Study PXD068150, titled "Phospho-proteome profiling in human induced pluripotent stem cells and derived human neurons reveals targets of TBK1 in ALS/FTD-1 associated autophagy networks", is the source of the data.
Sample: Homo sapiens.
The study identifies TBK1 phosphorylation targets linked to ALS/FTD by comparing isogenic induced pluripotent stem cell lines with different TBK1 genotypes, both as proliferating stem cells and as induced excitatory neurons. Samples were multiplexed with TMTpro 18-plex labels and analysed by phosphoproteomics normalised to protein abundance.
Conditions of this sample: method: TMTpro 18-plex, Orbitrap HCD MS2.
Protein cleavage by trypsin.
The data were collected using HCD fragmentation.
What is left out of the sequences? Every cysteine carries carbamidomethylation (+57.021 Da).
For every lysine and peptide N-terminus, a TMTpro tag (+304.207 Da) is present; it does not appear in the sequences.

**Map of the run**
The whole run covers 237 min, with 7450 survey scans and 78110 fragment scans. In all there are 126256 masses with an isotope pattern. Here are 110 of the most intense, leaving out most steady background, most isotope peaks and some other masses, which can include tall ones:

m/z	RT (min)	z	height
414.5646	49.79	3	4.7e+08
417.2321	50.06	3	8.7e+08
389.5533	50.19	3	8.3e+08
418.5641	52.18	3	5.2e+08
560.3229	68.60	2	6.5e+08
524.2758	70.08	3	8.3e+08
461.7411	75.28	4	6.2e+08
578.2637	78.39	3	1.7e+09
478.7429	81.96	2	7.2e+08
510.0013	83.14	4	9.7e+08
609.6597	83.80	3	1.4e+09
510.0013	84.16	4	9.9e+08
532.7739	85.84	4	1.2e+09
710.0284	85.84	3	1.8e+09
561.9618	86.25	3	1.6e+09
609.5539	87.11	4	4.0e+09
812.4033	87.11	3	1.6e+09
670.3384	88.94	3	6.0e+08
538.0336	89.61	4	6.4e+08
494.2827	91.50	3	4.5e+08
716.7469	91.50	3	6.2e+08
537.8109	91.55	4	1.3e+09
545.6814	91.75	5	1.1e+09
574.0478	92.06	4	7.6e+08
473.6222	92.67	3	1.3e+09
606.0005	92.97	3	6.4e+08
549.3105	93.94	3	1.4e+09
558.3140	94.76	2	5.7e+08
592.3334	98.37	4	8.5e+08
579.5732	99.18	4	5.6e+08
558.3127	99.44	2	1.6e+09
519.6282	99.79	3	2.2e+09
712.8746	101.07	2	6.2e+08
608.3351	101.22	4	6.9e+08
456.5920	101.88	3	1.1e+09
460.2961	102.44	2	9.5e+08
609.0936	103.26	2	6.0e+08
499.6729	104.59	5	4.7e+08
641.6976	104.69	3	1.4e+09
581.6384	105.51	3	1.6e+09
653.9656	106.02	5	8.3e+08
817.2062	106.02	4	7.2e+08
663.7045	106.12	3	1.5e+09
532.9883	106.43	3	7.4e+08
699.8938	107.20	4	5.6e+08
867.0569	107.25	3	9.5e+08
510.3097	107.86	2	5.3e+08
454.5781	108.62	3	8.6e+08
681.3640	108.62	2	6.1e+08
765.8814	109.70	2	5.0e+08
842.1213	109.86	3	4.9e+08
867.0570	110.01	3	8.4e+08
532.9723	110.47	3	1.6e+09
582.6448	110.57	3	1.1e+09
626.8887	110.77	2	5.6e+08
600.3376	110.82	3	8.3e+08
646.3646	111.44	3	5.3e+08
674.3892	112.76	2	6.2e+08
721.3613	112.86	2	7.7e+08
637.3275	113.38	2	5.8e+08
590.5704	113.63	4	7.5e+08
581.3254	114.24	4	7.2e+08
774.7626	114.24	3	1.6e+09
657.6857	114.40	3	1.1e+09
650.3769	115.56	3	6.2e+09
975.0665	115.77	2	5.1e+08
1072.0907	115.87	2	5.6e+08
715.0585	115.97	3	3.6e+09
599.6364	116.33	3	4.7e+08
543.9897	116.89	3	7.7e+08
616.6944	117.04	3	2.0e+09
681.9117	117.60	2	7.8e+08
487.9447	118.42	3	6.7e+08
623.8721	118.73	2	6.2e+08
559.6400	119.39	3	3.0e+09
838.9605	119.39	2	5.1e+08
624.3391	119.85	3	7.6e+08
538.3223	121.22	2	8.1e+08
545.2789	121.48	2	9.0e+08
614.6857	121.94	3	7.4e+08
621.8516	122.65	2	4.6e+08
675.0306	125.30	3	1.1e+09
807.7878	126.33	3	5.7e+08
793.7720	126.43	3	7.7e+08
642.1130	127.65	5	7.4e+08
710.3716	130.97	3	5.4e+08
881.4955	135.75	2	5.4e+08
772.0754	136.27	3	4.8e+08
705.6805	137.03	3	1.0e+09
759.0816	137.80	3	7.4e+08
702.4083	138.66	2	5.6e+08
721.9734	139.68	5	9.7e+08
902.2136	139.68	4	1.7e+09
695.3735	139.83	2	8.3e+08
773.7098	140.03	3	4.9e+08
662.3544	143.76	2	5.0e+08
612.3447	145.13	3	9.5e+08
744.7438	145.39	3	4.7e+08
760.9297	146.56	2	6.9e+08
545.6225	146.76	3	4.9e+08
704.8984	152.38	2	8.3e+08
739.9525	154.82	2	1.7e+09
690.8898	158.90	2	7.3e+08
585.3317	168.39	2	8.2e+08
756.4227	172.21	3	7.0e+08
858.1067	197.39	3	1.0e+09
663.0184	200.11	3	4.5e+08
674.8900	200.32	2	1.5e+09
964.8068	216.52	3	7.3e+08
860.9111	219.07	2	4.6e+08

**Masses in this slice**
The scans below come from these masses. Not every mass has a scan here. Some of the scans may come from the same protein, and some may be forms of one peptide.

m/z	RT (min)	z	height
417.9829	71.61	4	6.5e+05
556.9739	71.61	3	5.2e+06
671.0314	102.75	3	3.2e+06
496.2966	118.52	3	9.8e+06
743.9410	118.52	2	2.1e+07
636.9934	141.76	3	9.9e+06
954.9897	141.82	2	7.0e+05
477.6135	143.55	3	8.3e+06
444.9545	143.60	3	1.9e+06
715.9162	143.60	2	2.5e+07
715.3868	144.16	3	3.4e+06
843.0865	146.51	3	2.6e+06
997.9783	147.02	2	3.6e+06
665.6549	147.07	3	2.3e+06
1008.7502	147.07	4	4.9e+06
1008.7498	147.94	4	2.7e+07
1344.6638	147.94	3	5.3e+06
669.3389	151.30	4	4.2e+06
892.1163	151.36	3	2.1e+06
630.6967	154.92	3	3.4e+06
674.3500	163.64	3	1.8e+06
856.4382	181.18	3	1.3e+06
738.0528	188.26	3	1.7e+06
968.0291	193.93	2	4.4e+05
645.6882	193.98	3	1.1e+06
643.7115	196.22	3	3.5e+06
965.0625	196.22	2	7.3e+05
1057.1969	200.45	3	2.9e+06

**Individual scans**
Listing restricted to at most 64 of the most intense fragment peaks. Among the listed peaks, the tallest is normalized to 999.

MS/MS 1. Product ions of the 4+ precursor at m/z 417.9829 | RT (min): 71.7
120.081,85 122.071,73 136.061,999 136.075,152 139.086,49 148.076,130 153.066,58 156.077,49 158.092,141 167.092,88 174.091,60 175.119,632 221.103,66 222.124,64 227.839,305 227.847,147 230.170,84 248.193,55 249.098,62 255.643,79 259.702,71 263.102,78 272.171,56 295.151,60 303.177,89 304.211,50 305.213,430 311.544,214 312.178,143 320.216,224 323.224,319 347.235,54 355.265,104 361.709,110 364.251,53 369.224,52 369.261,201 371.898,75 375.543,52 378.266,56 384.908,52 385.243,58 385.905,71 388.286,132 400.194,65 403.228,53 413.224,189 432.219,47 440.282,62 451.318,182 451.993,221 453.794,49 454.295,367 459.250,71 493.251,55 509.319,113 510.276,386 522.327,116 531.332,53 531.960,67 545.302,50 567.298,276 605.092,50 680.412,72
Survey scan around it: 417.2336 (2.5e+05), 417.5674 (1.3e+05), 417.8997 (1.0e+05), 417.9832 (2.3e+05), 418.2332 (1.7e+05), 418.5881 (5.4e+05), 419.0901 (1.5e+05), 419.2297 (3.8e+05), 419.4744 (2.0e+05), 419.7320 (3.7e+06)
Assigned peaks: y1 175.119 | whole tag 305.213 | y4 510.276 | b3-H3PO4^2 454.295 | y5 567.298 | b1^2 369.261 | y3 413.224 | y2 312.178 | y1-NH3 158.092 | y4^2 255.643 | y6^3 222.124 | y2-NH3 295.151 | y4-NH3 493.251 | b5-H3PO4^2 531.332
Peptide: KTS(ph)PGPTHR (90%) / KT(ph)SPGPTHR (5%)
Too few site-determining ions to place the modification firmly.
Source protein: KN motif and ankyrin repeat domain-containing protein 1 (KANK1, Q14678)

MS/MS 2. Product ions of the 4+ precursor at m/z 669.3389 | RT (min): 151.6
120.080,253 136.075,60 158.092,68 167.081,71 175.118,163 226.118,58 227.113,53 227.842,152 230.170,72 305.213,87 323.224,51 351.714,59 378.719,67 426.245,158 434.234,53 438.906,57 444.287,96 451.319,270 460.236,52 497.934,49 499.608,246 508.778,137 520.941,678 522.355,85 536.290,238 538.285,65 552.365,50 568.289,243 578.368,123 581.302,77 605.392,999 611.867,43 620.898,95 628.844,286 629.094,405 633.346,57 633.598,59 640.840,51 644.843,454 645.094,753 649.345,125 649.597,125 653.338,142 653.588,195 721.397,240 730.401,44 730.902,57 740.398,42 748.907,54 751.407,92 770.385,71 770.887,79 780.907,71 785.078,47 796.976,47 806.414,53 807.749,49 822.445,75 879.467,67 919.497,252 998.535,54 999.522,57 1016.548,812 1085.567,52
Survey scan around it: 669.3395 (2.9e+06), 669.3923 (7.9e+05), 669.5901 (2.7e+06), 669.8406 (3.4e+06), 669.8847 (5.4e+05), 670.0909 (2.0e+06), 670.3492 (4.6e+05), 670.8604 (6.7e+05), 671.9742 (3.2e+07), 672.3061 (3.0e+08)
Assigned peaks: y10 1016.548 | precursor-H3PO4^4 iso1 645.094 | precursor-H3PO4^4 644.843 | imm. F 120.080 | y9 919.497 | b7^2 568.289 | y14-H3PO4^2 721.397 | precursor-CH4SO^4 iso1 653.588 | y1 175.118 | precursor-CH4SO^4 653.338 | y10^2 508.778 | y7 751.407 | whole tag 305.213 | y14^2 iso1 770.887 | y5 581.302 | y8 822.445 | y14^2 770.385 | b11-H3PO4^2 780.907 | y1-NH3 158.092 | PAG internal 226.118 | y10-NH3 999.522 | y10-H2O 998.535 | y4 434.234 | b9^3 460.236 | y11-H3PO4 1085.567 | b10^3 497.934
Peptide: RPM(ox)DSLDSRLS(ph)PPAGLFTSAR (85%) / RPM(ox)DSLDS(ph)RLSPPAGLFTSAR (15%)
Too few site-determining ions to place the modification firmly.
Source protein: Signal transducer and activator of transcription 5A (STAT5A, P42229)

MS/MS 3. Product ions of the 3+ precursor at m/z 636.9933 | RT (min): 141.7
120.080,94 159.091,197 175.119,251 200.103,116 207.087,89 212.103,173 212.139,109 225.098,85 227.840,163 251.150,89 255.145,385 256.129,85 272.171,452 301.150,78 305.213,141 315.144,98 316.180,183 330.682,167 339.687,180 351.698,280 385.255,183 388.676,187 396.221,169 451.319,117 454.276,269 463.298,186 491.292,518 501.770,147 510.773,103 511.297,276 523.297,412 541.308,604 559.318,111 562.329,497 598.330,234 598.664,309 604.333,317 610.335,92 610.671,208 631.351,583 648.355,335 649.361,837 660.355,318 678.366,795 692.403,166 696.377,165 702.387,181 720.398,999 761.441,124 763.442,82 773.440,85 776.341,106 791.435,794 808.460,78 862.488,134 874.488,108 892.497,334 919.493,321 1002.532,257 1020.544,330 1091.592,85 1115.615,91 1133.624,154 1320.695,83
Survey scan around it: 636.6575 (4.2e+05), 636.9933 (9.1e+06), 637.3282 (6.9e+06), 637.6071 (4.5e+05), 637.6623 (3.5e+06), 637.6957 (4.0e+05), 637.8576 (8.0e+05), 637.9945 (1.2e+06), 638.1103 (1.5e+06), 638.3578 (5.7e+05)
Assigned peaks: b4 720.398 | b3 649.361 | y6-H3PO4 678.366 | b5 791.435 | y5-H3PO4 541.308 | b3-H2O 631.351 | b1 491.292 | b2 562.329 | y2 272.171 | y2-NH3 255.145 | y8-H3PO4 892.497 | b7 1020.544 | b6 919.493 | precursor-H3PO4^3 604.333 | y4-H3PO4 454.276 | b7-H2O 1002.532 | y1 175.119 | imm. W 159.091 | y6^2 388.676 | a1 463.298 | y3 385.255 | b4-H2O 702.387 | y6-H3PO4^2 339.687 | a4 692.403 | b8 1133.624 | whole tag 305.213 | AQ internal 200.103 | y6 776.341 | b8-H2O 1115.615 | IH internal 251.150 | HS-H2O internal 207.087 | y10-H3PO4 1091.592 | HS internal 225.098 | y13-H3PO4 1320.695 | a5 763.442 | AQT internal 301.150
Peptide: WASAAQTIHSS(ph)LPR (95%)
Source protein: Kinesin-like protein KIF26A (KIF26A, Q9ULI4)

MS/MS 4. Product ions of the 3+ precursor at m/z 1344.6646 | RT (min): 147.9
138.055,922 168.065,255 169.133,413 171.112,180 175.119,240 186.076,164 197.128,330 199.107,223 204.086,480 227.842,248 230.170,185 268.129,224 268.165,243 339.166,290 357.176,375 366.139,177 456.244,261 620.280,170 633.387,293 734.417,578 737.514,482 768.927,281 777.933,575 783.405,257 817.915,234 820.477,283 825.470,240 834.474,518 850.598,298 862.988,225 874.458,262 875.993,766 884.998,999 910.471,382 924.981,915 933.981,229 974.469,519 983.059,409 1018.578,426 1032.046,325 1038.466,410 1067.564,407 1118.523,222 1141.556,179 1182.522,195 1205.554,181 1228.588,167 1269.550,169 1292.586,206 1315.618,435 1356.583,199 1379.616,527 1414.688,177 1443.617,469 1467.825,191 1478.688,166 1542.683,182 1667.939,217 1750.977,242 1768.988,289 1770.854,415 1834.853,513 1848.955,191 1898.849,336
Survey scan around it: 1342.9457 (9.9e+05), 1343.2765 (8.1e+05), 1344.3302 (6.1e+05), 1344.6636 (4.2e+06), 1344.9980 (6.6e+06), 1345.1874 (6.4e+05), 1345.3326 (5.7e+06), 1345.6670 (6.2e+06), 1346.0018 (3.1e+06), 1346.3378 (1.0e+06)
Assigned peaks: b12-H3PO4^2 884.998 | b12-H2O^2 924.981 | b9-H3PO4^2 734.417 | b10-H3PO4^2 777.933 | y14-CH4SO 1379.616 | y9-CH4SO 974.469 | b11-H3PO4^2 834.474 | y19-CH4SO 1834.853 | b1 737.514 | y14 1443.617 | b15-H3PO4^2 1018.578 | PV-CO internal 169.133 | y9 1038.466 | b14-H3PO4^2 983.059 | b15^2 1067.564 | APTS internal 357.176 | y19 1898.849 | PV internal 197.128 | b14^2 1032.046 | b2 850.598 | b7-H3PO4^2 633.387 | b12-H3PO4 1768.988 | b11-H2O^2 874.458 | PTSAV internal 456.244 | b9^2 783.405 | PVA internal 268.165 | y1 175.119 | b10-H2O^2 817.915 | b12^2 933.981 | TP internal 199.107 | y11-CH4SO 1118.523 | b11-H3PO4 1667.939 | y13-CH4SO 1292.586 | y13 1356.583 | y11 1182.522 | b12-H2O 1848.955 | b9-H3PO4 1467.825 | y15 1542.683 | y12-CH4SO 1205.554 | VA internal 171.112 | y5-CH4SO 620.280 | y12 1269.550 | y15-CH4SO 1478.688
Peptide: KLSTTGS(ph)SDSITPVAPTSAVSSSGSPASVM(ox)TNM(ox)R (40%) / KLS(ph)TTGSSDSITPVAPTSAVSSSGSPASVM(ox)TNM(ox)R (20%) / KLSTT(ph)GSSDSITPVAPTSAVSSSGSPASVM(ox)TNM(ox)R (15%) / KLST(ph)TGSSDSITPVAPTSAVSSSGSPASVM(ox)TNM(ox)R (15%)
Too few site-determining ions to place the modification firmly.
Source protein: TSC22 domain family protein 1 (TSC22D1, Q15714)

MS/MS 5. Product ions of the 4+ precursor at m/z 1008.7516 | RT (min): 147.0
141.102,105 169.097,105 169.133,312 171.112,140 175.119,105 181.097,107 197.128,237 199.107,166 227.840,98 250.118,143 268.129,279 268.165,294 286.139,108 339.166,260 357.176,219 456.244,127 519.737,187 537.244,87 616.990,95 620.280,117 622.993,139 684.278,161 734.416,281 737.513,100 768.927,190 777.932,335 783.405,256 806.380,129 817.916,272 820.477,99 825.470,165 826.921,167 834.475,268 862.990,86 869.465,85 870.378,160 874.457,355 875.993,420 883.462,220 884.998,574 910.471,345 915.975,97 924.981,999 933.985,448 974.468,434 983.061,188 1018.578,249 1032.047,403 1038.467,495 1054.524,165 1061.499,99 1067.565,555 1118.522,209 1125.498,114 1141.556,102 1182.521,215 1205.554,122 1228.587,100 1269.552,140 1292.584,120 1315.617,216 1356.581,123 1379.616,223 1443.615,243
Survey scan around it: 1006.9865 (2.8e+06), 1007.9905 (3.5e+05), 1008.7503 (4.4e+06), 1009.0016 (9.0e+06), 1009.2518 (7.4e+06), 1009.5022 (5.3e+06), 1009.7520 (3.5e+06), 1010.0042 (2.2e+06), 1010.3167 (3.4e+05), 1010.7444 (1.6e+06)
Assigned peaks: b12-H2O^2 924.981 | b12-H3PO4^2 884.998 | b15^2 1067.565 | y9 1038.467 | b12^2 933.985 | y9-CH4SO 974.468 | b14^2 1032.047 | b11-H2O^2 874.457 | b10-H3PO4^2 777.932 | PV-CO internal 169.133 | PVA internal 268.165 | b9-H3PO4^2 734.416 | PTS-H2O internal 268.129 | b10-H2O^2 817.916 | b11-H3PO4^2 834.475 | b9^2 783.405 | b15-H3PO4^2 1018.578 | y14 1443.615 | PV internal 197.128 | y14-CH4SO 1379.616 | b11^2 883.462 | APTS internal 357.176 | y11 1182.521 | y11-CH4SO 1118.522 | b14-H3PO4^2 983.061 | y9^2 519.737 | b10^2 826.921 | TP internal 199.107 | y5 684.278 | y7 870.378 | VA internal 171.112 | y12 1269.552 | y7-CH4SO 806.380 | PTSAV internal 456.244 | y13 1356.581 | y12-CH4SO 1205.554 | y13-CH4SO 1292.584 | y5-CH4SO 620.280 | y10 1125.498 | PTS internal 286.139 | TP-H2O internal 181.097 | AP internal 169.097 | AP-CO internal 141.102 | y1 175.119 | b1 737.513 | y10-CH4SO 1061.499 | y4 537.244
Peptide: KLS(ph)TTGSSDSITPVAPTSAVSSSGSPASVM(ox)TNM(ox)R (35%) / KLSTTGS(ph)SDSITPVAPTSAVSSSGSPASVM(ox)TNM(ox)R (20%) / KLST(ph)TGSSDSITPVAPTSAVSSSGSPASVM(ox)TNM(ox)R (15%) / KLSTT(ph)GSSDSITPVAPTSAVSSSGSPASVM(ox)TNM(ox)R (15%)
Too few site-determining ions to place the modification firmly.
Source protein: TSC22 domain family protein 1 (TSC22D1, Q15714)

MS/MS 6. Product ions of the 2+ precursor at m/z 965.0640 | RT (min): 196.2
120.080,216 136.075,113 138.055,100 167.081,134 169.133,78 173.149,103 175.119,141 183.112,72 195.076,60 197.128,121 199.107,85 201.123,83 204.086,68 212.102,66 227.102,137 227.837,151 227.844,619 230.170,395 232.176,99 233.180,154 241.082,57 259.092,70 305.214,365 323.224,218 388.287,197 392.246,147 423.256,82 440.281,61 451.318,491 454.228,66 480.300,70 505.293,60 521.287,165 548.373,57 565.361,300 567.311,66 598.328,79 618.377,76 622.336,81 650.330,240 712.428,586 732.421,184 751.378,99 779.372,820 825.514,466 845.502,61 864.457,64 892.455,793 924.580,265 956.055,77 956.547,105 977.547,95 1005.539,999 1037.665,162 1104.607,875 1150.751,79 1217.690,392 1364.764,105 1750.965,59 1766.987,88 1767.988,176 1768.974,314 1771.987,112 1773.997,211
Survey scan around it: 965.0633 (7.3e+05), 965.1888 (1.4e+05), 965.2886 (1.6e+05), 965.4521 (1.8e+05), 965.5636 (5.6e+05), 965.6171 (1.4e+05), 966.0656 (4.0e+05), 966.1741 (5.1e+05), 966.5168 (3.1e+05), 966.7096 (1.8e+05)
Assigned peaks: b6 1005.539 | b7 1104.607 | b4 779.372 | b5 892.455 | y3 712.428 | y1 451.318 | y4 825.514 | b8 1217.690 | whole tag 305.214 | y2 565.361 | y5 924.580 | b3 650.330 | imm. F 120.080 | b2 521.287 | y6 1037.665 | b1 392.246 | b9 1364.764 | precursor-NH3^2 956.547 | a4 751.378 | a6 977.547 | a3 622.336 | y7 1150.751 | precursor-H2O^2 956.055 | EE internal 259.092 | a5 864.457 | EE-H2O internal 241.082
Peptide: SEEELLVIFNK (99%)
Source protein: Cell growth-regulating nucleolar protein (LYAR, Q9NX58)

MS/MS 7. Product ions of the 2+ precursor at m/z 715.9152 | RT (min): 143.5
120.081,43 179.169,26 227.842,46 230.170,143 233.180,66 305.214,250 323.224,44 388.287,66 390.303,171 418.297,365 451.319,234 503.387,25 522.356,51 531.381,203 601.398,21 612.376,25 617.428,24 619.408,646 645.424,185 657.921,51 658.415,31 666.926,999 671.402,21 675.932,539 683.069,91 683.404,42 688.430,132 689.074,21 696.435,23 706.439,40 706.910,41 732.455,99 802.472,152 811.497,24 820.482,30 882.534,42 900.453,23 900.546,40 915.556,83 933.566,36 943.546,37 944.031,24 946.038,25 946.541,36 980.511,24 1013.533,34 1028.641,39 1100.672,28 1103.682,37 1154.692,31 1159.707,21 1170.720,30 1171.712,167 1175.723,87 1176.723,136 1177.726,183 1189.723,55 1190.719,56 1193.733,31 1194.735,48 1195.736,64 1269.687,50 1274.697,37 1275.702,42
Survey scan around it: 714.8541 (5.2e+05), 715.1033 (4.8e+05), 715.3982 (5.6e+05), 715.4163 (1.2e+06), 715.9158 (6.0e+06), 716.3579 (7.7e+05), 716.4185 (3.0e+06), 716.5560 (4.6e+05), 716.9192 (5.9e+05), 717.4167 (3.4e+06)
Assigned peaks: precursor-H3PO4^2 666.926 | y3 619.408 | b1 418.297 | whole tag 305.214 | y1 451.319 | b2 531.381 | b3 645.424 | a1 390.303 | y5-H3PO4 802.472 | y4-H3PO4 688.430 | y6-H3PO4 915.556 | y2 522.356 | b6-H3PO4 882.534 | precursor-H2O^2 706.910 | y6 1013.533 | a2 503.387 | b6 980.511 | a3 617.428 | b5-H3PO4 811.497 | y5 900.453 | y3-H2O 601.398
Peptide: LLNS(ph)PAK (99%)
Source protein: DNA repair protein REV1 (REV1, Q9UBZ9)

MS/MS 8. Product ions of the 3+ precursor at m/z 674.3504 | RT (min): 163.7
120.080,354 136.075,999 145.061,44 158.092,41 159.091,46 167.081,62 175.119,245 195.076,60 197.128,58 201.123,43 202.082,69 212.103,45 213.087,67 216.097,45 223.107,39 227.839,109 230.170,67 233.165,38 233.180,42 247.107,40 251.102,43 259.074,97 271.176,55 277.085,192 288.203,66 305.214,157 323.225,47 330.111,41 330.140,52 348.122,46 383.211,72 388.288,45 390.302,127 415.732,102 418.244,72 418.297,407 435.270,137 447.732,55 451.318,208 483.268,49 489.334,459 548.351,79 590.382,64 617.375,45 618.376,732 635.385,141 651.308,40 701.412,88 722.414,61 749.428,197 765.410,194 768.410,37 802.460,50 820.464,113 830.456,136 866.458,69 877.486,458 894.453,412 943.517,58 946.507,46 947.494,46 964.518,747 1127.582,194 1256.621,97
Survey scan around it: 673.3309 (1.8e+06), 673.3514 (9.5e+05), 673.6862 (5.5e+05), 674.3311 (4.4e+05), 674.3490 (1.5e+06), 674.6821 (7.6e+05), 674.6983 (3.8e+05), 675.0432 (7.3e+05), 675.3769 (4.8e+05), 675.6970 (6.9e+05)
Assigned peaks: imm. Y 136.075 | y9 964.518 | b3 618.376 | b2 489.334 | y8 877.486 | b5 894.453 | b1 418.297 | imm. F 120.080 | y1 175.119 | y6 749.428 | y10 1127.582 | b4 765.410 | EM(ox) internal 277.085 | whole tag 305.214 | y5 635.385 | y3 435.270 | b5-CH4SO 830.456 | a1 390.302 | y7 820.464 | EM(ox)-H2O internal 259.074 | y11 1256.621 | b4-CH4SO 701.412 | y4 548.351 | y3-NH3 418.244 | NS internal 202.082 | a5 866.458 | y2 288.203 | a3 590.382 | y2-NH3 271.176 | SGAN internal 330.140 | y7-H2O 802.460 | y9-H2O 946.507 | AEM(ox) internal 348.122 | y9-NH3 947.494 | y5-H2O 617.375 | SGA internal 216.097 | SG internal 145.061 | YS internal 251.102 | SI internal 201.123 | y1-NH3 158.092 | AEM(ox)-H2O internal 330.111 | YS-CO internal 223.107
Peptide: IAEM(ox)EYSGANSIFLR (99%)
Source protein: Bystin (BYSL, Q13895)

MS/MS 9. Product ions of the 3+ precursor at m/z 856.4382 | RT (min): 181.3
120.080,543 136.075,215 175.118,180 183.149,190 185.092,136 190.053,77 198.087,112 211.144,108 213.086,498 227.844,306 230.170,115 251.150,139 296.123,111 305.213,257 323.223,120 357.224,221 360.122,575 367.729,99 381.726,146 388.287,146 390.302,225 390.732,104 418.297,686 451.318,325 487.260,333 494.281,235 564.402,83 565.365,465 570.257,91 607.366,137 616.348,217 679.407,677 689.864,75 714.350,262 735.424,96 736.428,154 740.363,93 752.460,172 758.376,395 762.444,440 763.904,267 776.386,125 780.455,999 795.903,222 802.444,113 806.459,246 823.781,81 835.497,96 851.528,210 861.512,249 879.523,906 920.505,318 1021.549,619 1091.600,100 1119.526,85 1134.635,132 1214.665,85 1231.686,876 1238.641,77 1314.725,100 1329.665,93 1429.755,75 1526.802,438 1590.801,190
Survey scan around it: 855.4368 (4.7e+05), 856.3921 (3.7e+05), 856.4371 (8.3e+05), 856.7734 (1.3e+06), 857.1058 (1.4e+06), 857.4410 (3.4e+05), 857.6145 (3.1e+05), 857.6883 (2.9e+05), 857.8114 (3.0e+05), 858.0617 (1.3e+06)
Assigned peaks: b4 780.455 | b5 879.523 | y11-H3PO4 1231.686 | b1 418.297 | b3 679.407 | y9-H3PO4 1021.549 | PDM(ox) internal 360.122 | imm. F 120.080 | PD internal 213.086 | b2 565.365 | b4-H2O 762.444 | y8-H3PO4 920.505 | whole tag 305.213 | b5-H2O 861.512 | y7-H3PO4 806.459 | y4-H3PO4 494.281 | a1 390.302 | y14-H3PO4^2 795.903 | y3-H3PO4 357.224 | y11-H3PO4^2 616.348 | a5 851.528 | y14-H3PO4 1590.801 | PL-CO internal 183.149 | y1 175.118 | a4 752.460 | LH internal 251.150 | y5-H3PO4 607.366 | PD-CO internal 185.092 | y10-H3PO4 1134.635 | PL internal 211.144 | b7 1091.600 | y6-H3PO4 735.424 | y11 1329.665 | PDM(ox)PL internal 570.257 | y9 1119.526 | precursor-H3PO4^3 823.781 | b8 1238.641 | y12-H3PO4^2 689.864
Peptide: IFNTVPDM(ox)PLTNAQLHLS(ph)R (99%)
Source protein: Rho GTPase-activating protein 26 (ARHGAP26, Q9UNA1)

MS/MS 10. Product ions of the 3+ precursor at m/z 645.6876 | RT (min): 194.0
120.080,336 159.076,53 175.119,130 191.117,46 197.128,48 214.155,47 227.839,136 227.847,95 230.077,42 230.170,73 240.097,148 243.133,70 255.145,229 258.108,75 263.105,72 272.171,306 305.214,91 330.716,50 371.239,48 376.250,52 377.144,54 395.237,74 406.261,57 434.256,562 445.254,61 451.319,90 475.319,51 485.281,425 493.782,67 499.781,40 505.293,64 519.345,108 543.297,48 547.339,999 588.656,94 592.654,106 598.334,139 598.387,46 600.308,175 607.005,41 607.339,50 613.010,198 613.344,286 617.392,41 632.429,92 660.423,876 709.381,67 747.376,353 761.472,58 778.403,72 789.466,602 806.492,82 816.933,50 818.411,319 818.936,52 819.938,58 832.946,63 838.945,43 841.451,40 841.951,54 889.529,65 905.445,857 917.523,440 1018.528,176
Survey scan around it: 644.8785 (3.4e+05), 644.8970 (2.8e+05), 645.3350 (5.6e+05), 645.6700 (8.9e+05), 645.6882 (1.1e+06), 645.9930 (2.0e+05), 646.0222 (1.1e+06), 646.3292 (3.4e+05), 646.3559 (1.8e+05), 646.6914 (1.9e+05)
Assigned peaks: b2 547.339 | b3 660.423 | y8 905.445 | b4 789.466 | b1 434.256 | b5 917.523 | y4 485.281 | y6 747.376 | imm. F 120.080 | y7 818.411 | y2 272.171 | y2-NH3 255.145 | y9 1018.528 | y5 600.308 | EQ-H2O internal 240.097 | y1 175.119 | a2 519.345 | a3 632.429 | whole tag 305.214 | EQ internal 258.108 | LE internal 243.133 | a5 889.529 | a4 761.472 | a1 406.261 | FDN internal 377.144 | SA internal 159.076 | VP internal 197.128 | y3 371.239 | DN internal 230.077
Peptide: ELLEQISAFDNVPR (99%)
Source protein: Cell growth-regulating nucleolar protein (LYAR, Q9NX58)

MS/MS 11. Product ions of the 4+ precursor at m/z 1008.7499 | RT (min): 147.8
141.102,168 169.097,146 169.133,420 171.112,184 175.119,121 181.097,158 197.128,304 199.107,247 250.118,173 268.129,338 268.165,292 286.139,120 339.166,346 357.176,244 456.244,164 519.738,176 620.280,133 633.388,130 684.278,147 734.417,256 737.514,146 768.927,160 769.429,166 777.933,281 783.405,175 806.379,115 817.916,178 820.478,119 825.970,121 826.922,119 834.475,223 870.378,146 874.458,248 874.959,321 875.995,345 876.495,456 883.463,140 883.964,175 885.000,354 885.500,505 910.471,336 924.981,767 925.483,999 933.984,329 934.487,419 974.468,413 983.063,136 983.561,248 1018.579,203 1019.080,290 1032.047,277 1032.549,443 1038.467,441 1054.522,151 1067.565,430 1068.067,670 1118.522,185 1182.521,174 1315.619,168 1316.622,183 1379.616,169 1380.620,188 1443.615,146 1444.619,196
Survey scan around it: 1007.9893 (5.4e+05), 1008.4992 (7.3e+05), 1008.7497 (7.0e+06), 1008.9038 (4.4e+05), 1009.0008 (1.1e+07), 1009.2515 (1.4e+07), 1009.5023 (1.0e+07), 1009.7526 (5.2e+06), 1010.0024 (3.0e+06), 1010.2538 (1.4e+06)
Assigned peaks: b12-H2O^2 iso1 925.483 | b12-H2O^2 924.981 | b15^2 iso1 1068.067 | b12-H3PO4^2 iso1 885.500 | b14^2 iso1 1032.549 | y9 1038.467 | b15^2 1067.565 | PV-CO internal 169.133 | b12^2 iso1 934.487 | y9-CH4SO 974.468 | b12-H3PO4^2 885.000 | PTS-H2O internal 268.129 | b12^2 933.984 | b11-H2O^2 iso1 874.959 | PV internal 197.128 | PVA internal 268.165 | b15-H3PO4^2 iso1 1019.080 | b10-H3PO4^2 777.933 | b14^2 1032.047 | b9-H3PO4^2 734.417 | b11-H2O^2 874.458 | b14-H3PO4^2 iso1 983.561 | TP internal 199.107 | APTS internal 357.176 | b11-H3PO4^2 834.475 | b15-H3PO4^2 1018.579 | y14 iso1 1444.619 | y14-CH4SO iso1 1380.620 | y11-CH4SO 1118.522 | VA internal 171.112 | b10-H2O^2 817.916 | y9^2 519.738 | b11^2 iso1 883.964 | b9^2 783.405 | y11 1182.521 | y14-CH4SO 1379.616 | AP-CO internal 141.102 | PTSAV internal 456.244 | TP-H2O internal 181.097 | y5 684.278 | AP internal 169.097 | y7 870.378 | y14 1443.615 | b1 737.514 | b11^2 883.463 | b14-H3PO4^2 983.063 | y5-CH4SO 620.280 | b7-H3PO4^2 633.388 | y1 175.119 | PTS internal 286.139 | b10^2 826.922 | y7-CH4SO 806.379
Peptide: KLS(ph)TTGSSDSITPVAPTSAVSSSGSPASVM(ox)TNM(ox)R (35%) / KLSTTGS(ph)SDSITPVAPTSAVSSSGSPASVM(ox)TNM(ox)R (20%) / KLST(ph)TGSSDSITPVAPTSAVSSSGSPASVM(ox)TNM(ox)R (15%) / KLSTT(ph)GSSDSITPVAPTSAVSSSGSPASVM(ox)TNM(ox)R (15%)
Too few site-determining ions to place the modification firmly.
Source protein: TSC22 domain family protein 1 (TSC22D1, Q15714)

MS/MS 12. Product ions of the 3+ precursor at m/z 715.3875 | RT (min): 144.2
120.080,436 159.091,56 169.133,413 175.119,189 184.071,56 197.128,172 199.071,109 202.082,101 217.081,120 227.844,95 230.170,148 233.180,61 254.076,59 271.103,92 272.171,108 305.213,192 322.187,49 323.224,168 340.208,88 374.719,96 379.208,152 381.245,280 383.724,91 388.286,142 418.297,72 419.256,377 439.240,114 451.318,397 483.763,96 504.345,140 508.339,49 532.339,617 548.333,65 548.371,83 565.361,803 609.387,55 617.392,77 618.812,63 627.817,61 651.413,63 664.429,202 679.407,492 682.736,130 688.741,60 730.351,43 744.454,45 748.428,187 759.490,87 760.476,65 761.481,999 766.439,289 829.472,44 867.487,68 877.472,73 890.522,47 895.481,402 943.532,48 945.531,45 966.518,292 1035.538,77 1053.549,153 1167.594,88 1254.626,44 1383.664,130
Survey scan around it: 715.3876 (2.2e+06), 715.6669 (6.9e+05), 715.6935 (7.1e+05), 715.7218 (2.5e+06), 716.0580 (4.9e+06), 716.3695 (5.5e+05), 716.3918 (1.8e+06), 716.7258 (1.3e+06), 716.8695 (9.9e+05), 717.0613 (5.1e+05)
Assigned peaks: y4 761.481 | y2 565.361 | b2 532.339 | b3 679.407 | imm. F 120.080 | PV-CO internal 169.133 | b5 895.481 | y1 451.318 | b1 419.256 | b6 966.518 | b4 766.439 | y4^2 381.245 | y3 664.429 | whole tag 305.213 | b4-H2O 748.428 | PV internal 197.128 | b7 1053.549 | a2 504.345 | b10 1383.664 | SE internal 217.081 | SE-H2O internal 199.071 | SN internal 202.082 | b8 1167.594 | b7-H2O 1035.538 | b5-H2O 877.472 | a5 867.487 | y2-NH3 548.333 | a3 651.413 | SN-H2O internal 184.071 | y5 890.522 | y4-NH3 744.454 | b9 1254.626
Peptide: NIFSEASNSEPVNK (99%)
Source protein: Cell growth-regulating nucleolar protein (LYAR, Q9NX58)

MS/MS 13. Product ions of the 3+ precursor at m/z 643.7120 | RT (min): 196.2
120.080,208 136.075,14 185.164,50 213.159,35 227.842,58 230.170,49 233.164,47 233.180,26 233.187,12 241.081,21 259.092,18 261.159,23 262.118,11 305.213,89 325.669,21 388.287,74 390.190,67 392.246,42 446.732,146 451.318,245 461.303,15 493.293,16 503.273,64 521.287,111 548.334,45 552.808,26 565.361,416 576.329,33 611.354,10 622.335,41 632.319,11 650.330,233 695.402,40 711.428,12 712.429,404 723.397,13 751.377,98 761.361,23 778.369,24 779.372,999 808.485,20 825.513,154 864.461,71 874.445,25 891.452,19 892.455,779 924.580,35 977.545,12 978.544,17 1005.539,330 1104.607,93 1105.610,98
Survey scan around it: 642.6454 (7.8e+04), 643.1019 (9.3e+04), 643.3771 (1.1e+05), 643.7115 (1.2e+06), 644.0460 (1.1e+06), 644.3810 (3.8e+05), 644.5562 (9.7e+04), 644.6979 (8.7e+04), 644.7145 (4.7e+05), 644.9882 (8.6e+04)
The same neutral mass as scan 6, in a different charge state and at about the same time. Recurring here: scan 6's b5, b6, b7, y1, y2, y3, y4 and y5.
Assigned peaks: b4 779.372 | b5 892.455 | y2 565.361 | y3 712.429 | b6 1005.539 | y1 451.318 | b3 650.330 | imm. F 120.080 | y4 825.513 | b2 521.287 | a4 751.377 | b7 iso1 1105.610 | b7 1104.607 | whole tag 305.213 | a5 864.461 | b2-H2O 503.273 | LV-CO internal 185.164 | IF-CO internal 233.164 | y2-NH3 548.334 | b1 392.246 | a3 622.335 | y3-NH3 695.402 | LV internal 213.159 | y5 924.580 | b5-H2O 874.445 | b4-H2O 761.361 | IF internal 261.159 | EE-H2O internal 241.081 | y4-NH3 808.485 | EE internal 259.092 | a2 493.293 | a6 977.545 | b3-H2O 632.319 | FN internal 262.118
Peptide: SEEELLVIFNK (99%)
Source protein: Cell growth-regulating nucleolar protein (LYAR, Q9NX58)

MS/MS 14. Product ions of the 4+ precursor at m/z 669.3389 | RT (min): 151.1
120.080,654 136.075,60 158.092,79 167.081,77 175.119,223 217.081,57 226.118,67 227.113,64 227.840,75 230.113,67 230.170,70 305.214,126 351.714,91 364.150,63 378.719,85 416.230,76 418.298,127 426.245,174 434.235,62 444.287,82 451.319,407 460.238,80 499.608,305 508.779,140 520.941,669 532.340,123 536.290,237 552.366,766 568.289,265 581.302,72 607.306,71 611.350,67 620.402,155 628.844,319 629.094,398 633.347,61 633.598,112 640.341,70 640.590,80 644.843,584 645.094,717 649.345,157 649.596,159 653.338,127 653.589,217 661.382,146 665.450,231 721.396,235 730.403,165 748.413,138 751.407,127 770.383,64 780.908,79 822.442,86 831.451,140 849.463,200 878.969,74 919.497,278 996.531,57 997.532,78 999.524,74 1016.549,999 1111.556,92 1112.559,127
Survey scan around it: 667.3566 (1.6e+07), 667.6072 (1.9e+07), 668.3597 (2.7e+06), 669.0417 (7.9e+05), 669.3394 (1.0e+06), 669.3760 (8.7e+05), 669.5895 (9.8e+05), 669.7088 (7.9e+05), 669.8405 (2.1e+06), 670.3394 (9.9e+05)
Same precursor as scan 2. Recurring here: that scan's y4, y5, y7, y8, y9, y10, y10^2 and y14^2.
Assigned peaks: y10 1016.549 | precursor-H3PO4^4 iso1 645.094 | imm. F 120.080 | precursor-H3PO4^4 644.843 | y9 919.497 | b7^2 568.289 | y14-H3PO4^2 721.396 | y1 175.119 | precursor-CH4SO^4 iso1 653.589 | y10^2 508.779 | y7 751.407 | precursor-CH4SO^4 653.338 | whole tag 305.214 | y8 822.442 | b9^3 460.238 | b11-H3PO4^2 780.908 | y1-NH3 158.092 | y10-NH3 999.524 | y17-H3PO4^2 878.969 | y5 581.302 | PAG internal 226.118 | y14^2 770.383 | y4 434.235
Peptide: RPM(ox)DSLDSRLS(ph)PPAGLFTSAR (80%) / RPM(ox)DSLDS(ph)RLSPPAGLFTSAR (15%)
Too few site-determining ions to place the modification firmly.
Source protein: Signal transducer and activator of transcription 5A (STAT5A, P42229)
Probable second peptide in the scan: LNESTFDTQITK (3+), giving y1 451.319 | b2 532.340 | y2 552.366 | b3 661.382 | y3 665.450 | b4 748.413 | b5 849.463 | b6 996.531 | b7 1111.556

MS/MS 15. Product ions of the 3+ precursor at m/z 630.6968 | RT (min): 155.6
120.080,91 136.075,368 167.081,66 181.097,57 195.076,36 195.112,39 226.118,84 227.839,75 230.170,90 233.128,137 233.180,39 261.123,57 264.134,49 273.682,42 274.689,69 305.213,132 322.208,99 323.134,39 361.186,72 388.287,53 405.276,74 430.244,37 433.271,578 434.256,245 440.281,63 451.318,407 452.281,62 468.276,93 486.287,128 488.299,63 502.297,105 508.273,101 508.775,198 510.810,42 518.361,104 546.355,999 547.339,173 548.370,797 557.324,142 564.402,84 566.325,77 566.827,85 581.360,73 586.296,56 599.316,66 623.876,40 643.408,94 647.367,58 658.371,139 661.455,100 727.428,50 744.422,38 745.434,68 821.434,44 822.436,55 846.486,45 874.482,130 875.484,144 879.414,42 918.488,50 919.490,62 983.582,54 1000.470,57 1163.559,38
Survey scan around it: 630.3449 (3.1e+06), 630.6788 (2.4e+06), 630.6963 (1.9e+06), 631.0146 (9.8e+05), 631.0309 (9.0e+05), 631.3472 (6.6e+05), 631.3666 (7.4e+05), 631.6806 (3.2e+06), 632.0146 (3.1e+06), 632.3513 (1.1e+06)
Assigned peaks: b2 546.355 | y2 548.370 | b1 433.271 | y1 451.318 | whole tag 305.213 | a2 518.361 | y3 661.455 | b3 643.408 | PQ internal 226.118 | a1 405.276 | y2^2 274.689 | y9-H3PO4^2 623.876 | PP internal 195.112
Peptide: QLPPPS(ph)PQLPK (99%)
Source protein: KN motif and ankyrin repeat domain-containing protein 1 (KANK1, Q14678)

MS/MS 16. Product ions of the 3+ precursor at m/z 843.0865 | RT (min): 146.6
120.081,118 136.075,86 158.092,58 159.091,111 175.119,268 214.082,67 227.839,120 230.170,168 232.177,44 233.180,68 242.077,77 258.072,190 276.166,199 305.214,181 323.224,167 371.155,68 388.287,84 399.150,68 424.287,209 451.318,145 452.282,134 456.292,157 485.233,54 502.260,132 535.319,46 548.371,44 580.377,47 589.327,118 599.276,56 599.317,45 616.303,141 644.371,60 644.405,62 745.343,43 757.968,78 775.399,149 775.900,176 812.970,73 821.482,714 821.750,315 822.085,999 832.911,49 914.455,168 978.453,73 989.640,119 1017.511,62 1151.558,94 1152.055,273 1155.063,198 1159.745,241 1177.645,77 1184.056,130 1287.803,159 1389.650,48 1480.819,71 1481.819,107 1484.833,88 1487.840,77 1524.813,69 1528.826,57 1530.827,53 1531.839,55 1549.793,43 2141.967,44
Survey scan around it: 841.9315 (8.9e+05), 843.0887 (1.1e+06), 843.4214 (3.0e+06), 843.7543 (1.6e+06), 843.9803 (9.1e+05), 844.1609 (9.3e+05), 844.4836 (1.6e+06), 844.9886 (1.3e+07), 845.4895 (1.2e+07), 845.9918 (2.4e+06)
Assigned peaks: precursor-CH4SO^3 821.750 | y1 175.119 | a1 424.287 | y2 276.166 | whole tag 305.214 | y10^2 iso1 775.900 | b5-CH4SO 914.455 | y10^2 775.399 | y5 616.303 | b1 452.282 | y4 502.260 | imm. F 120.081 | y7^2 589.327 | imm. W 159.091 | imm. Y 136.075 | y7 1177.645 | b5 978.453 | y1-NH3 158.092 | y5-NH3 599.276 | y4-NH3 485.233 | y11^2 832.911 | b2-CH4SO 535.319 | b2 599.317 | y6 745.343 | y10 1549.793
Peptide: FM(ox)YTDWADKENPETR (99%)
Source protein: Neuroligin-4, X-linked (NLGN4X, Q8N0W4) (or a close relative)

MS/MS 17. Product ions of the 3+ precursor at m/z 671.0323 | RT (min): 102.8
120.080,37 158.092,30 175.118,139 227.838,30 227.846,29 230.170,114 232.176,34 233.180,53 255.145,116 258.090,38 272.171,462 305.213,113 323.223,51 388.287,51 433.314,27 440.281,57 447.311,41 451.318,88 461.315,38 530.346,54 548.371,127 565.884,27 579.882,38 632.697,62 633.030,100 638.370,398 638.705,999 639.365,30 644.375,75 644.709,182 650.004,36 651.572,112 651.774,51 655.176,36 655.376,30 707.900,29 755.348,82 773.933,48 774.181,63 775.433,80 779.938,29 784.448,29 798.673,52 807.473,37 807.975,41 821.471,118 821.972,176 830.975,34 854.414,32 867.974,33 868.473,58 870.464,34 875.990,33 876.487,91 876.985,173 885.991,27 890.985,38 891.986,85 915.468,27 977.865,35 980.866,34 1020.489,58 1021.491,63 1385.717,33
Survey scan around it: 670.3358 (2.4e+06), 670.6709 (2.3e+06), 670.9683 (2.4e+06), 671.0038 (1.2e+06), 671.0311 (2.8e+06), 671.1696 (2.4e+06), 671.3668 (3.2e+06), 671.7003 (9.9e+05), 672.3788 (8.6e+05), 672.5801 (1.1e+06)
Assigned peaks: y2 272.171 | precursor-H3PO4^3 638.370 | b9-H3PO4^2 iso1 821.972 | y1 175.118 | b9-H3PO4^2 821.471 | y2-NH3 255.145 | whole tag 305.213 | y6 755.348 | y9-H3PO4 iso1 1021.491 | y9-H3PO4 1020.489 | b4-H3PO4^2 530.346 | b2^2 447.311 | b5-H3PO4^2 579.882 | b1 461.315 | b9^2 870.464 | y7 854.414 | y1-NH3 158.092
Peptide: RKPS(ph)VPCPEPR (85%)
Source protein: KN motif and ankyrin repeat domain-containing protein 1 (KANK1, Q14678)

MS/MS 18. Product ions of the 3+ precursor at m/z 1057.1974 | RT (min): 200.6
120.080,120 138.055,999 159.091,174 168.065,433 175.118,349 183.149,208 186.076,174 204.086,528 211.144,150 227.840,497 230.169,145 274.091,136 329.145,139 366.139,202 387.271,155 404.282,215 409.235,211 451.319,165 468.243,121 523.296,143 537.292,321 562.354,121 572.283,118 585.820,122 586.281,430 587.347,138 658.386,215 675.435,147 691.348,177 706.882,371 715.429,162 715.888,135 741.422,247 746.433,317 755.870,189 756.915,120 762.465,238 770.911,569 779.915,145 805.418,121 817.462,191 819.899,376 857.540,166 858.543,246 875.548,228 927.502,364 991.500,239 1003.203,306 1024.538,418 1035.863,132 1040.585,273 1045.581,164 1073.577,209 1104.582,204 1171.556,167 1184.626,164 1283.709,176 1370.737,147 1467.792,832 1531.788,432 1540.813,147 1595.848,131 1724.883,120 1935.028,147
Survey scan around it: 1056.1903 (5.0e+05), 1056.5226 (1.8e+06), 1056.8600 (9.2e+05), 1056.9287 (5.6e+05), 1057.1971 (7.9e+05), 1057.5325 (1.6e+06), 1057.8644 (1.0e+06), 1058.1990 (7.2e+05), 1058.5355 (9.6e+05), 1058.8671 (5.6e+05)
Assigned peaks: y14-CH4SO 1467.792 | b11-H3PO4^2 770.911 | y14 1531.788 | b7^2 586.281 | precursor-H3PO4^3 1024.538 | b11^2 819.899 | b10-H3PO4^2 706.882 | y8-CH4SO 927.502 | y1 175.118 | b7-H3PO4^2 537.292 | y9-CH4SO 1040.585 | y7-CH4SO 741.422 | y8 991.500 | y6 658.386 | b4-H3PO4^2 409.235 | b7-H3PO4 1073.577 | PL-CO internal 183.149 | y9 1104.582 | b4-H3PO4 817.462 | b10^2 755.870 | b9^2 691.348 | b9-H3PO4 1283.709 | imm. W 159.091 | b7 1171.556 | y3 387.271 | PL internal 211.144 | y13-CH4SO 1370.737 | b11-H3PO4 1540.813 | y18-CH4SO 1935.028 | PSGS internal 329.145 | y5 587.347 | precursor-CH4SO^3 1035.863 | y15-CH4SO 1595.848 | b8-H3PO4^2 585.820 | y7 805.418 | QPLE internal 468.243 | b13-H3PO4 1724.883
Peptide: TRWS(ph)GAQPLEQPSGSVLWM(ox)AAEVIR (95%) / T(ph)RWSGAQPLEQPSGSVLWM(ox)AAEVIR (5%)
Too few site-determining ions to place the modification firmly.
Source protein: Serine/threonine-protein kinase A-Raf (ARAF, P10398)

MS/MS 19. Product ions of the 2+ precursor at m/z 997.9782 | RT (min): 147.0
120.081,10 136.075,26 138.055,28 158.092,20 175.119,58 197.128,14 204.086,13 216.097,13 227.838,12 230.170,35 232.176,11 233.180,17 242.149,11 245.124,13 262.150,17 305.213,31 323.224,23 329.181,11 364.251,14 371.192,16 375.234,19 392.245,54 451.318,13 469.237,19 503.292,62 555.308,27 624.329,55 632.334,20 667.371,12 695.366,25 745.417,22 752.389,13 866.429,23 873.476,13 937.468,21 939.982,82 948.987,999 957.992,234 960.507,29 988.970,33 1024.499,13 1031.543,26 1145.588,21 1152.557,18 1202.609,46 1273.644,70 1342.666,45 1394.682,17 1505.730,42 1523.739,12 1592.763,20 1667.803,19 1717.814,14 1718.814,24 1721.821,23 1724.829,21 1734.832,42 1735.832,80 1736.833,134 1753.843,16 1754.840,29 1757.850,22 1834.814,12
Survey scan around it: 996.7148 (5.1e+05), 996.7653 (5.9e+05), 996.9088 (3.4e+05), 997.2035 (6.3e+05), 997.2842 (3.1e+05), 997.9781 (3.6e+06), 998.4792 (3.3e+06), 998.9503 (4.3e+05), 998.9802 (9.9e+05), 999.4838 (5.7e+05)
Assigned peaks: precursor-H3PO4^2 948.987 | y12 1273.644 | y4 503.292 | y1 175.119 | b3-H3PO4 624.329 | b1 392.245 | y11 1202.609 | y13-H3PO4 1342.666 | y14-H3PO4 1505.730 | precursor-H2O^2 988.970 | whole tag 305.213 | y8 960.507 | b2 555.308 | y9 1031.543 | imm. Y 136.075 | b4-H3PO4 695.366 | b6-H3PO4 866.429 | y6 745.417 | b7-H3PO4 937.468 | y10 1145.588 | y5 632.334 | y1-NH3 158.092 | y3 375.234 | b9-H3PO4 1152.557 | b11-H3PO4 1394.682 | y2 262.150 | QLE internal 371.192 | a1 364.251 | y2-NH3 245.124 | y7 873.476 | b8-H3PO4 1024.499 | b5-H3PO4 752.389 | SQ internal 216.097 | QL internal 242.149 | SQL internal 329.181
Peptide: SYS(ph)AGNASQLEQLSR (99%)
Source protein: KN motif and ankyrin repeat domain-containing protein 1 (KANK1, Q14678)

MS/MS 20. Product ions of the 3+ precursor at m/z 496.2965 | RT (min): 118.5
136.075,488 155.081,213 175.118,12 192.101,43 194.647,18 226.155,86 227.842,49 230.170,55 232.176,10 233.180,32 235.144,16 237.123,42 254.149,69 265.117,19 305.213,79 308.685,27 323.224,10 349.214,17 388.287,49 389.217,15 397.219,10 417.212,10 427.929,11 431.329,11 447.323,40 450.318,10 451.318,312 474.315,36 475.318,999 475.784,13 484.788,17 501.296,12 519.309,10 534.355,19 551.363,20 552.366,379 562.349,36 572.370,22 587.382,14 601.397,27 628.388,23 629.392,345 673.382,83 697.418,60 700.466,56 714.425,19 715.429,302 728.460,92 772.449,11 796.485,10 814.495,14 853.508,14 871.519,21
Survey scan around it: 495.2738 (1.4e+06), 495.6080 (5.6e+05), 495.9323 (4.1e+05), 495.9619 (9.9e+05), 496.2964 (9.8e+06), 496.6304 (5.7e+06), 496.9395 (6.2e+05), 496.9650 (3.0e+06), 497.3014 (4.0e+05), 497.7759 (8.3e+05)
Assigned peaks: imm. Y 136.075 | y2 552.366 | y1 451.318 | y3 715.429 | PG internal 155.081 | b4 673.382 | whole tag 305.213 | VPG internal 254.149 | y3-H2O 697.418 | YT-CO internal 237.123 | y5 871.519 | YT internal 265.117 | y2-H2O 534.355 | y6^2 484.788 | y3-H2O^2 349.214 | y5-H2O 853.508 | y4 814.495 | y6-H2O^2 475.784 | b2-H2O 501.296 | b5 772.449 | y4-H2O 796.485 | PGVY internal 417.212 | b2 519.309
Peptide: DVPGVYTK (99%)
Source protein: Tissue-type plasminogen activator (PLAT, P00750)

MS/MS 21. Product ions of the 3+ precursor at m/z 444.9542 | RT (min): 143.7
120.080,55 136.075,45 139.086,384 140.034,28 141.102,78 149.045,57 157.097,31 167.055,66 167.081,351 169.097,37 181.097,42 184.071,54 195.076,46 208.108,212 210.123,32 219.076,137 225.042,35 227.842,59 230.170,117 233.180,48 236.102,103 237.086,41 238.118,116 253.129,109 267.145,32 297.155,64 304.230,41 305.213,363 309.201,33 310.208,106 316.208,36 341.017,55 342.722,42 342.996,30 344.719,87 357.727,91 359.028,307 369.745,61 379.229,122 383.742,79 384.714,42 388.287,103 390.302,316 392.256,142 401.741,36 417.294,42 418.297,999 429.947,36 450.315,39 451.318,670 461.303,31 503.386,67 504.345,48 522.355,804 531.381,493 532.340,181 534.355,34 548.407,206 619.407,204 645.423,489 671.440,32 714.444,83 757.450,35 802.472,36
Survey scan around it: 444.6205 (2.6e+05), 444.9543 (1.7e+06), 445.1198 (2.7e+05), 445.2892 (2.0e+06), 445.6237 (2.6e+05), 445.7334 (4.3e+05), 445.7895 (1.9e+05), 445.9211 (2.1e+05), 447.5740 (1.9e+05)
Against scan 7, the neutral mass is about 97.98 Da lighter. Recurring here: that scan's b1, b2, b3, y1, y2 and y3. Moved by the same mass: scan 7's y5 to 802.472.
Assigned peaks: b1 418.297 | y2 522.355 | y1 451.318 | b2 531.381 | b3 645.423 | S(-h2o)P-CO internal 139.086 | whole tag 305.213 | S(-h2o)P internal 167.081 | a1 390.302 | y3 619.407 | S(-h2o)PA internal 238.118 | y3^2 310.208 | y4^2 344.719 | b4 714.444 | PA-CO internal 141.102 | a2 503.386 | LNS(-h2o) internal 297.155 | NS(-h2o) internal 184.071 | y2-H2O 504.345 | PA internal 169.097 | y5 802.472 | y5^2 401.741
Peptide: LLNS(-h2o)PAK (90%)
Source protein: DNA repair protein REV1 (REV1, Q9UBZ9)

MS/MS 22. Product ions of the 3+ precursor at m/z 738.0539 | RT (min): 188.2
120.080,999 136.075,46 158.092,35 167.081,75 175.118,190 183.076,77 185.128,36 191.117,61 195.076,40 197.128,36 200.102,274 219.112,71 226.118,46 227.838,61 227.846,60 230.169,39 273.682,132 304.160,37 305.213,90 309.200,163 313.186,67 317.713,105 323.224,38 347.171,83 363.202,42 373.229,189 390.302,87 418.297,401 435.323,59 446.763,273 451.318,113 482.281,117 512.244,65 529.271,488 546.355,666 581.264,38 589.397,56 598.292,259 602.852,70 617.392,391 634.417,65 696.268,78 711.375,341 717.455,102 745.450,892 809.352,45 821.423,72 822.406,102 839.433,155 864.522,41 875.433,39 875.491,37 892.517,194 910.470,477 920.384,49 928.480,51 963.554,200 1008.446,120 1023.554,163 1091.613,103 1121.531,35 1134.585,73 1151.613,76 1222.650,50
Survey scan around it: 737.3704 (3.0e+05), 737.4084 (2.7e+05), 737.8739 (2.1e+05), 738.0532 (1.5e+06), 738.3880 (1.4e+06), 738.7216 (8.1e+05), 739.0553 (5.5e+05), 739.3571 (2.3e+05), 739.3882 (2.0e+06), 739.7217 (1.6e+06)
Assigned peaks: imm. F 120.080 | b4 745.450 | b2 546.355 | y4 529.271 | y8-H3PO4 910.470 | b1 418.297 | b3 617.392 | y6-H3PO4 711.375 | QA internal 200.102 | y5-H3PO4 598.292 | b6 963.554 | b5 892.517 | y1 175.118 | y9-H3PO4 1023.554 | y7-H3PO4 839.433 | y8 1008.446 | b7 1091.613 | a4 717.455 | whole tag 305.213 | a1 390.302 | AQF internal 347.171 | y5 696.268 | y10-H3PO4 1151.613 | FA internal 219.112 | AQL internal 313.186 | y4-NH3 512.244 | FA-CO internal 191.117 | a3 589.397 | y11-H3PO4 1222.650 | y7-NH3 920.384 | PQ internal 226.118 | y6 809.352 | a5 864.522 | b5-NH3 875.491 | y2 304.160 | LA internal 185.128 | y1-NH3 158.092 | y9 1121.531
Peptide: IQAQFAQLAQLS(ph)PQER (99%)
Source protein: Signal transducer and activator of transcription 5A (STAT5A, P42229)

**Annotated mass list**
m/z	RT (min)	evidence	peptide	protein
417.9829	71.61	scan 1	KTS(ph)PGPTHR (site uncertain)	KANK1
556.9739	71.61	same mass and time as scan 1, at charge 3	KTS(ph)PGPTHR (site uncertain)	KANK1
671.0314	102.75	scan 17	RKPS(ph)VPCPEPR	KANK1
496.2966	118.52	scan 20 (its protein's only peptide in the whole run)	DVPGVYTK	PLAT (rests on one peptide)
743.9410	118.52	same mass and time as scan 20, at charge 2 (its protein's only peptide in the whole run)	DVPGVYTK	PLAT (rests on one peptide)
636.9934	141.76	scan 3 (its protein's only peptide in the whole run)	WASAAQTIHSS(ph)LPR	KIF26A (rests on one peptide)
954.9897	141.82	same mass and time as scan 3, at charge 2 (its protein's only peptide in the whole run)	WASAAQTIHSS(ph)LPR	KIF26A (rests on one peptide)
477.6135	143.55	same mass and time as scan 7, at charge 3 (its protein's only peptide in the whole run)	LLNS(ph)PAK	REV1 (rests on one peptide)
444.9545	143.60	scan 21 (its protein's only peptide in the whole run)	LLNS(-h2o)PAK	REV1 (rests on one peptide)
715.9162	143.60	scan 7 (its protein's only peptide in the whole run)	LLNS(ph)PAK	REV1 (rests on one peptide)
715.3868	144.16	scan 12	NIFSEASNSEPVNK	LYAR
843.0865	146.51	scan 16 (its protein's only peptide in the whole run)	FM(ox)YTDWADKENPETR	NLGN4X (or a close relative) (rests on one peptide)
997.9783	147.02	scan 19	SYS(ph)AGNASQLEQLSR	KANK1
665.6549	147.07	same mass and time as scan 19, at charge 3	SYS(ph)AGNASQLEQLSR	KANK1
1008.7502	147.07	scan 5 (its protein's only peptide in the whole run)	KLS(ph)TTGSSDSITPVAPTSAVSSSGSPASVM(ox)TNM(ox)R (site uncertain)	TSC22D1 (rests on one peptide)
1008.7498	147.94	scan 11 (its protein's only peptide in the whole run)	KLS(ph)TTGSSDSITPVAPTSAVSSSGSPASVM(ox)TNM(ox)R (site uncertain)	TSC22D1 (rests on one peptide)
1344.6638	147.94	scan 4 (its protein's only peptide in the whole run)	KLSTTGS(ph)SDSITPVAPTSAVSSSGSPASVM(ox)TNM(ox)R (site uncertain)	TSC22D1 (rests on one peptide)
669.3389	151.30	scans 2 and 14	RPM(ox)DSLDSRLS(ph)PPAGLFTSAR (site uncertain)	STAT5A
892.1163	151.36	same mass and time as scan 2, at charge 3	RPM(ox)DSLDSRLS(ph)PPAGLFTSAR (site uncertain)	STAT5A
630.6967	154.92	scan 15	QLPPPS(ph)PQLPK	KANK1
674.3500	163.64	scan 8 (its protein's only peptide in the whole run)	IAEM(ox)EYSGANSIFLR	BYSL (rests on one peptide)
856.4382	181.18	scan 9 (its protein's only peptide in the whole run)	IFNTVPDM(ox)PLTNAQLHLS(ph)R	ARHGAP26 (rests on one peptide)
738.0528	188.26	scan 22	IQAQFAQLAQLS(ph)PQER	STAT5A
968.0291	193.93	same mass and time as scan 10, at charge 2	ELLEQISAFDNVPR	LYAR
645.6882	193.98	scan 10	ELLEQISAFDNVPR	LYAR
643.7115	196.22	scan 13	SEEELLVIFNK	LYAR
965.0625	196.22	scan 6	SEEELLVIFNK	LYAR
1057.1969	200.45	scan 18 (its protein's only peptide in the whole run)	TRWS(ph)GAQPLEQPSGSVLWM(ox)AAEVIR (site uncertain)	ARAF (rests on one peptide)

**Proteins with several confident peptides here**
- Scans 1, 15, 17 and 19: 4 peptides of KN motif and ankyrin repeat domain-containing protein 1 (KANK1, Q14678). These scans cover residues 67-77, 139-149, 323-337 and 1340-1348 of its 1352 residues.
- Scans 2, 14 and 22: 2 peptides of Signal transducer and activator of transcription 5A (STAT5A, P42229). These scans cover residues 182-197 and 770-790 of its 794 residues.
- Scans 6, 10, 12 and 13: 3 peptides of Cell growth-regulating nucleolar protein (LYAR, Q9NX58). These scans cover residues 96-109, 135-148 and 350-360 of its 379 residues.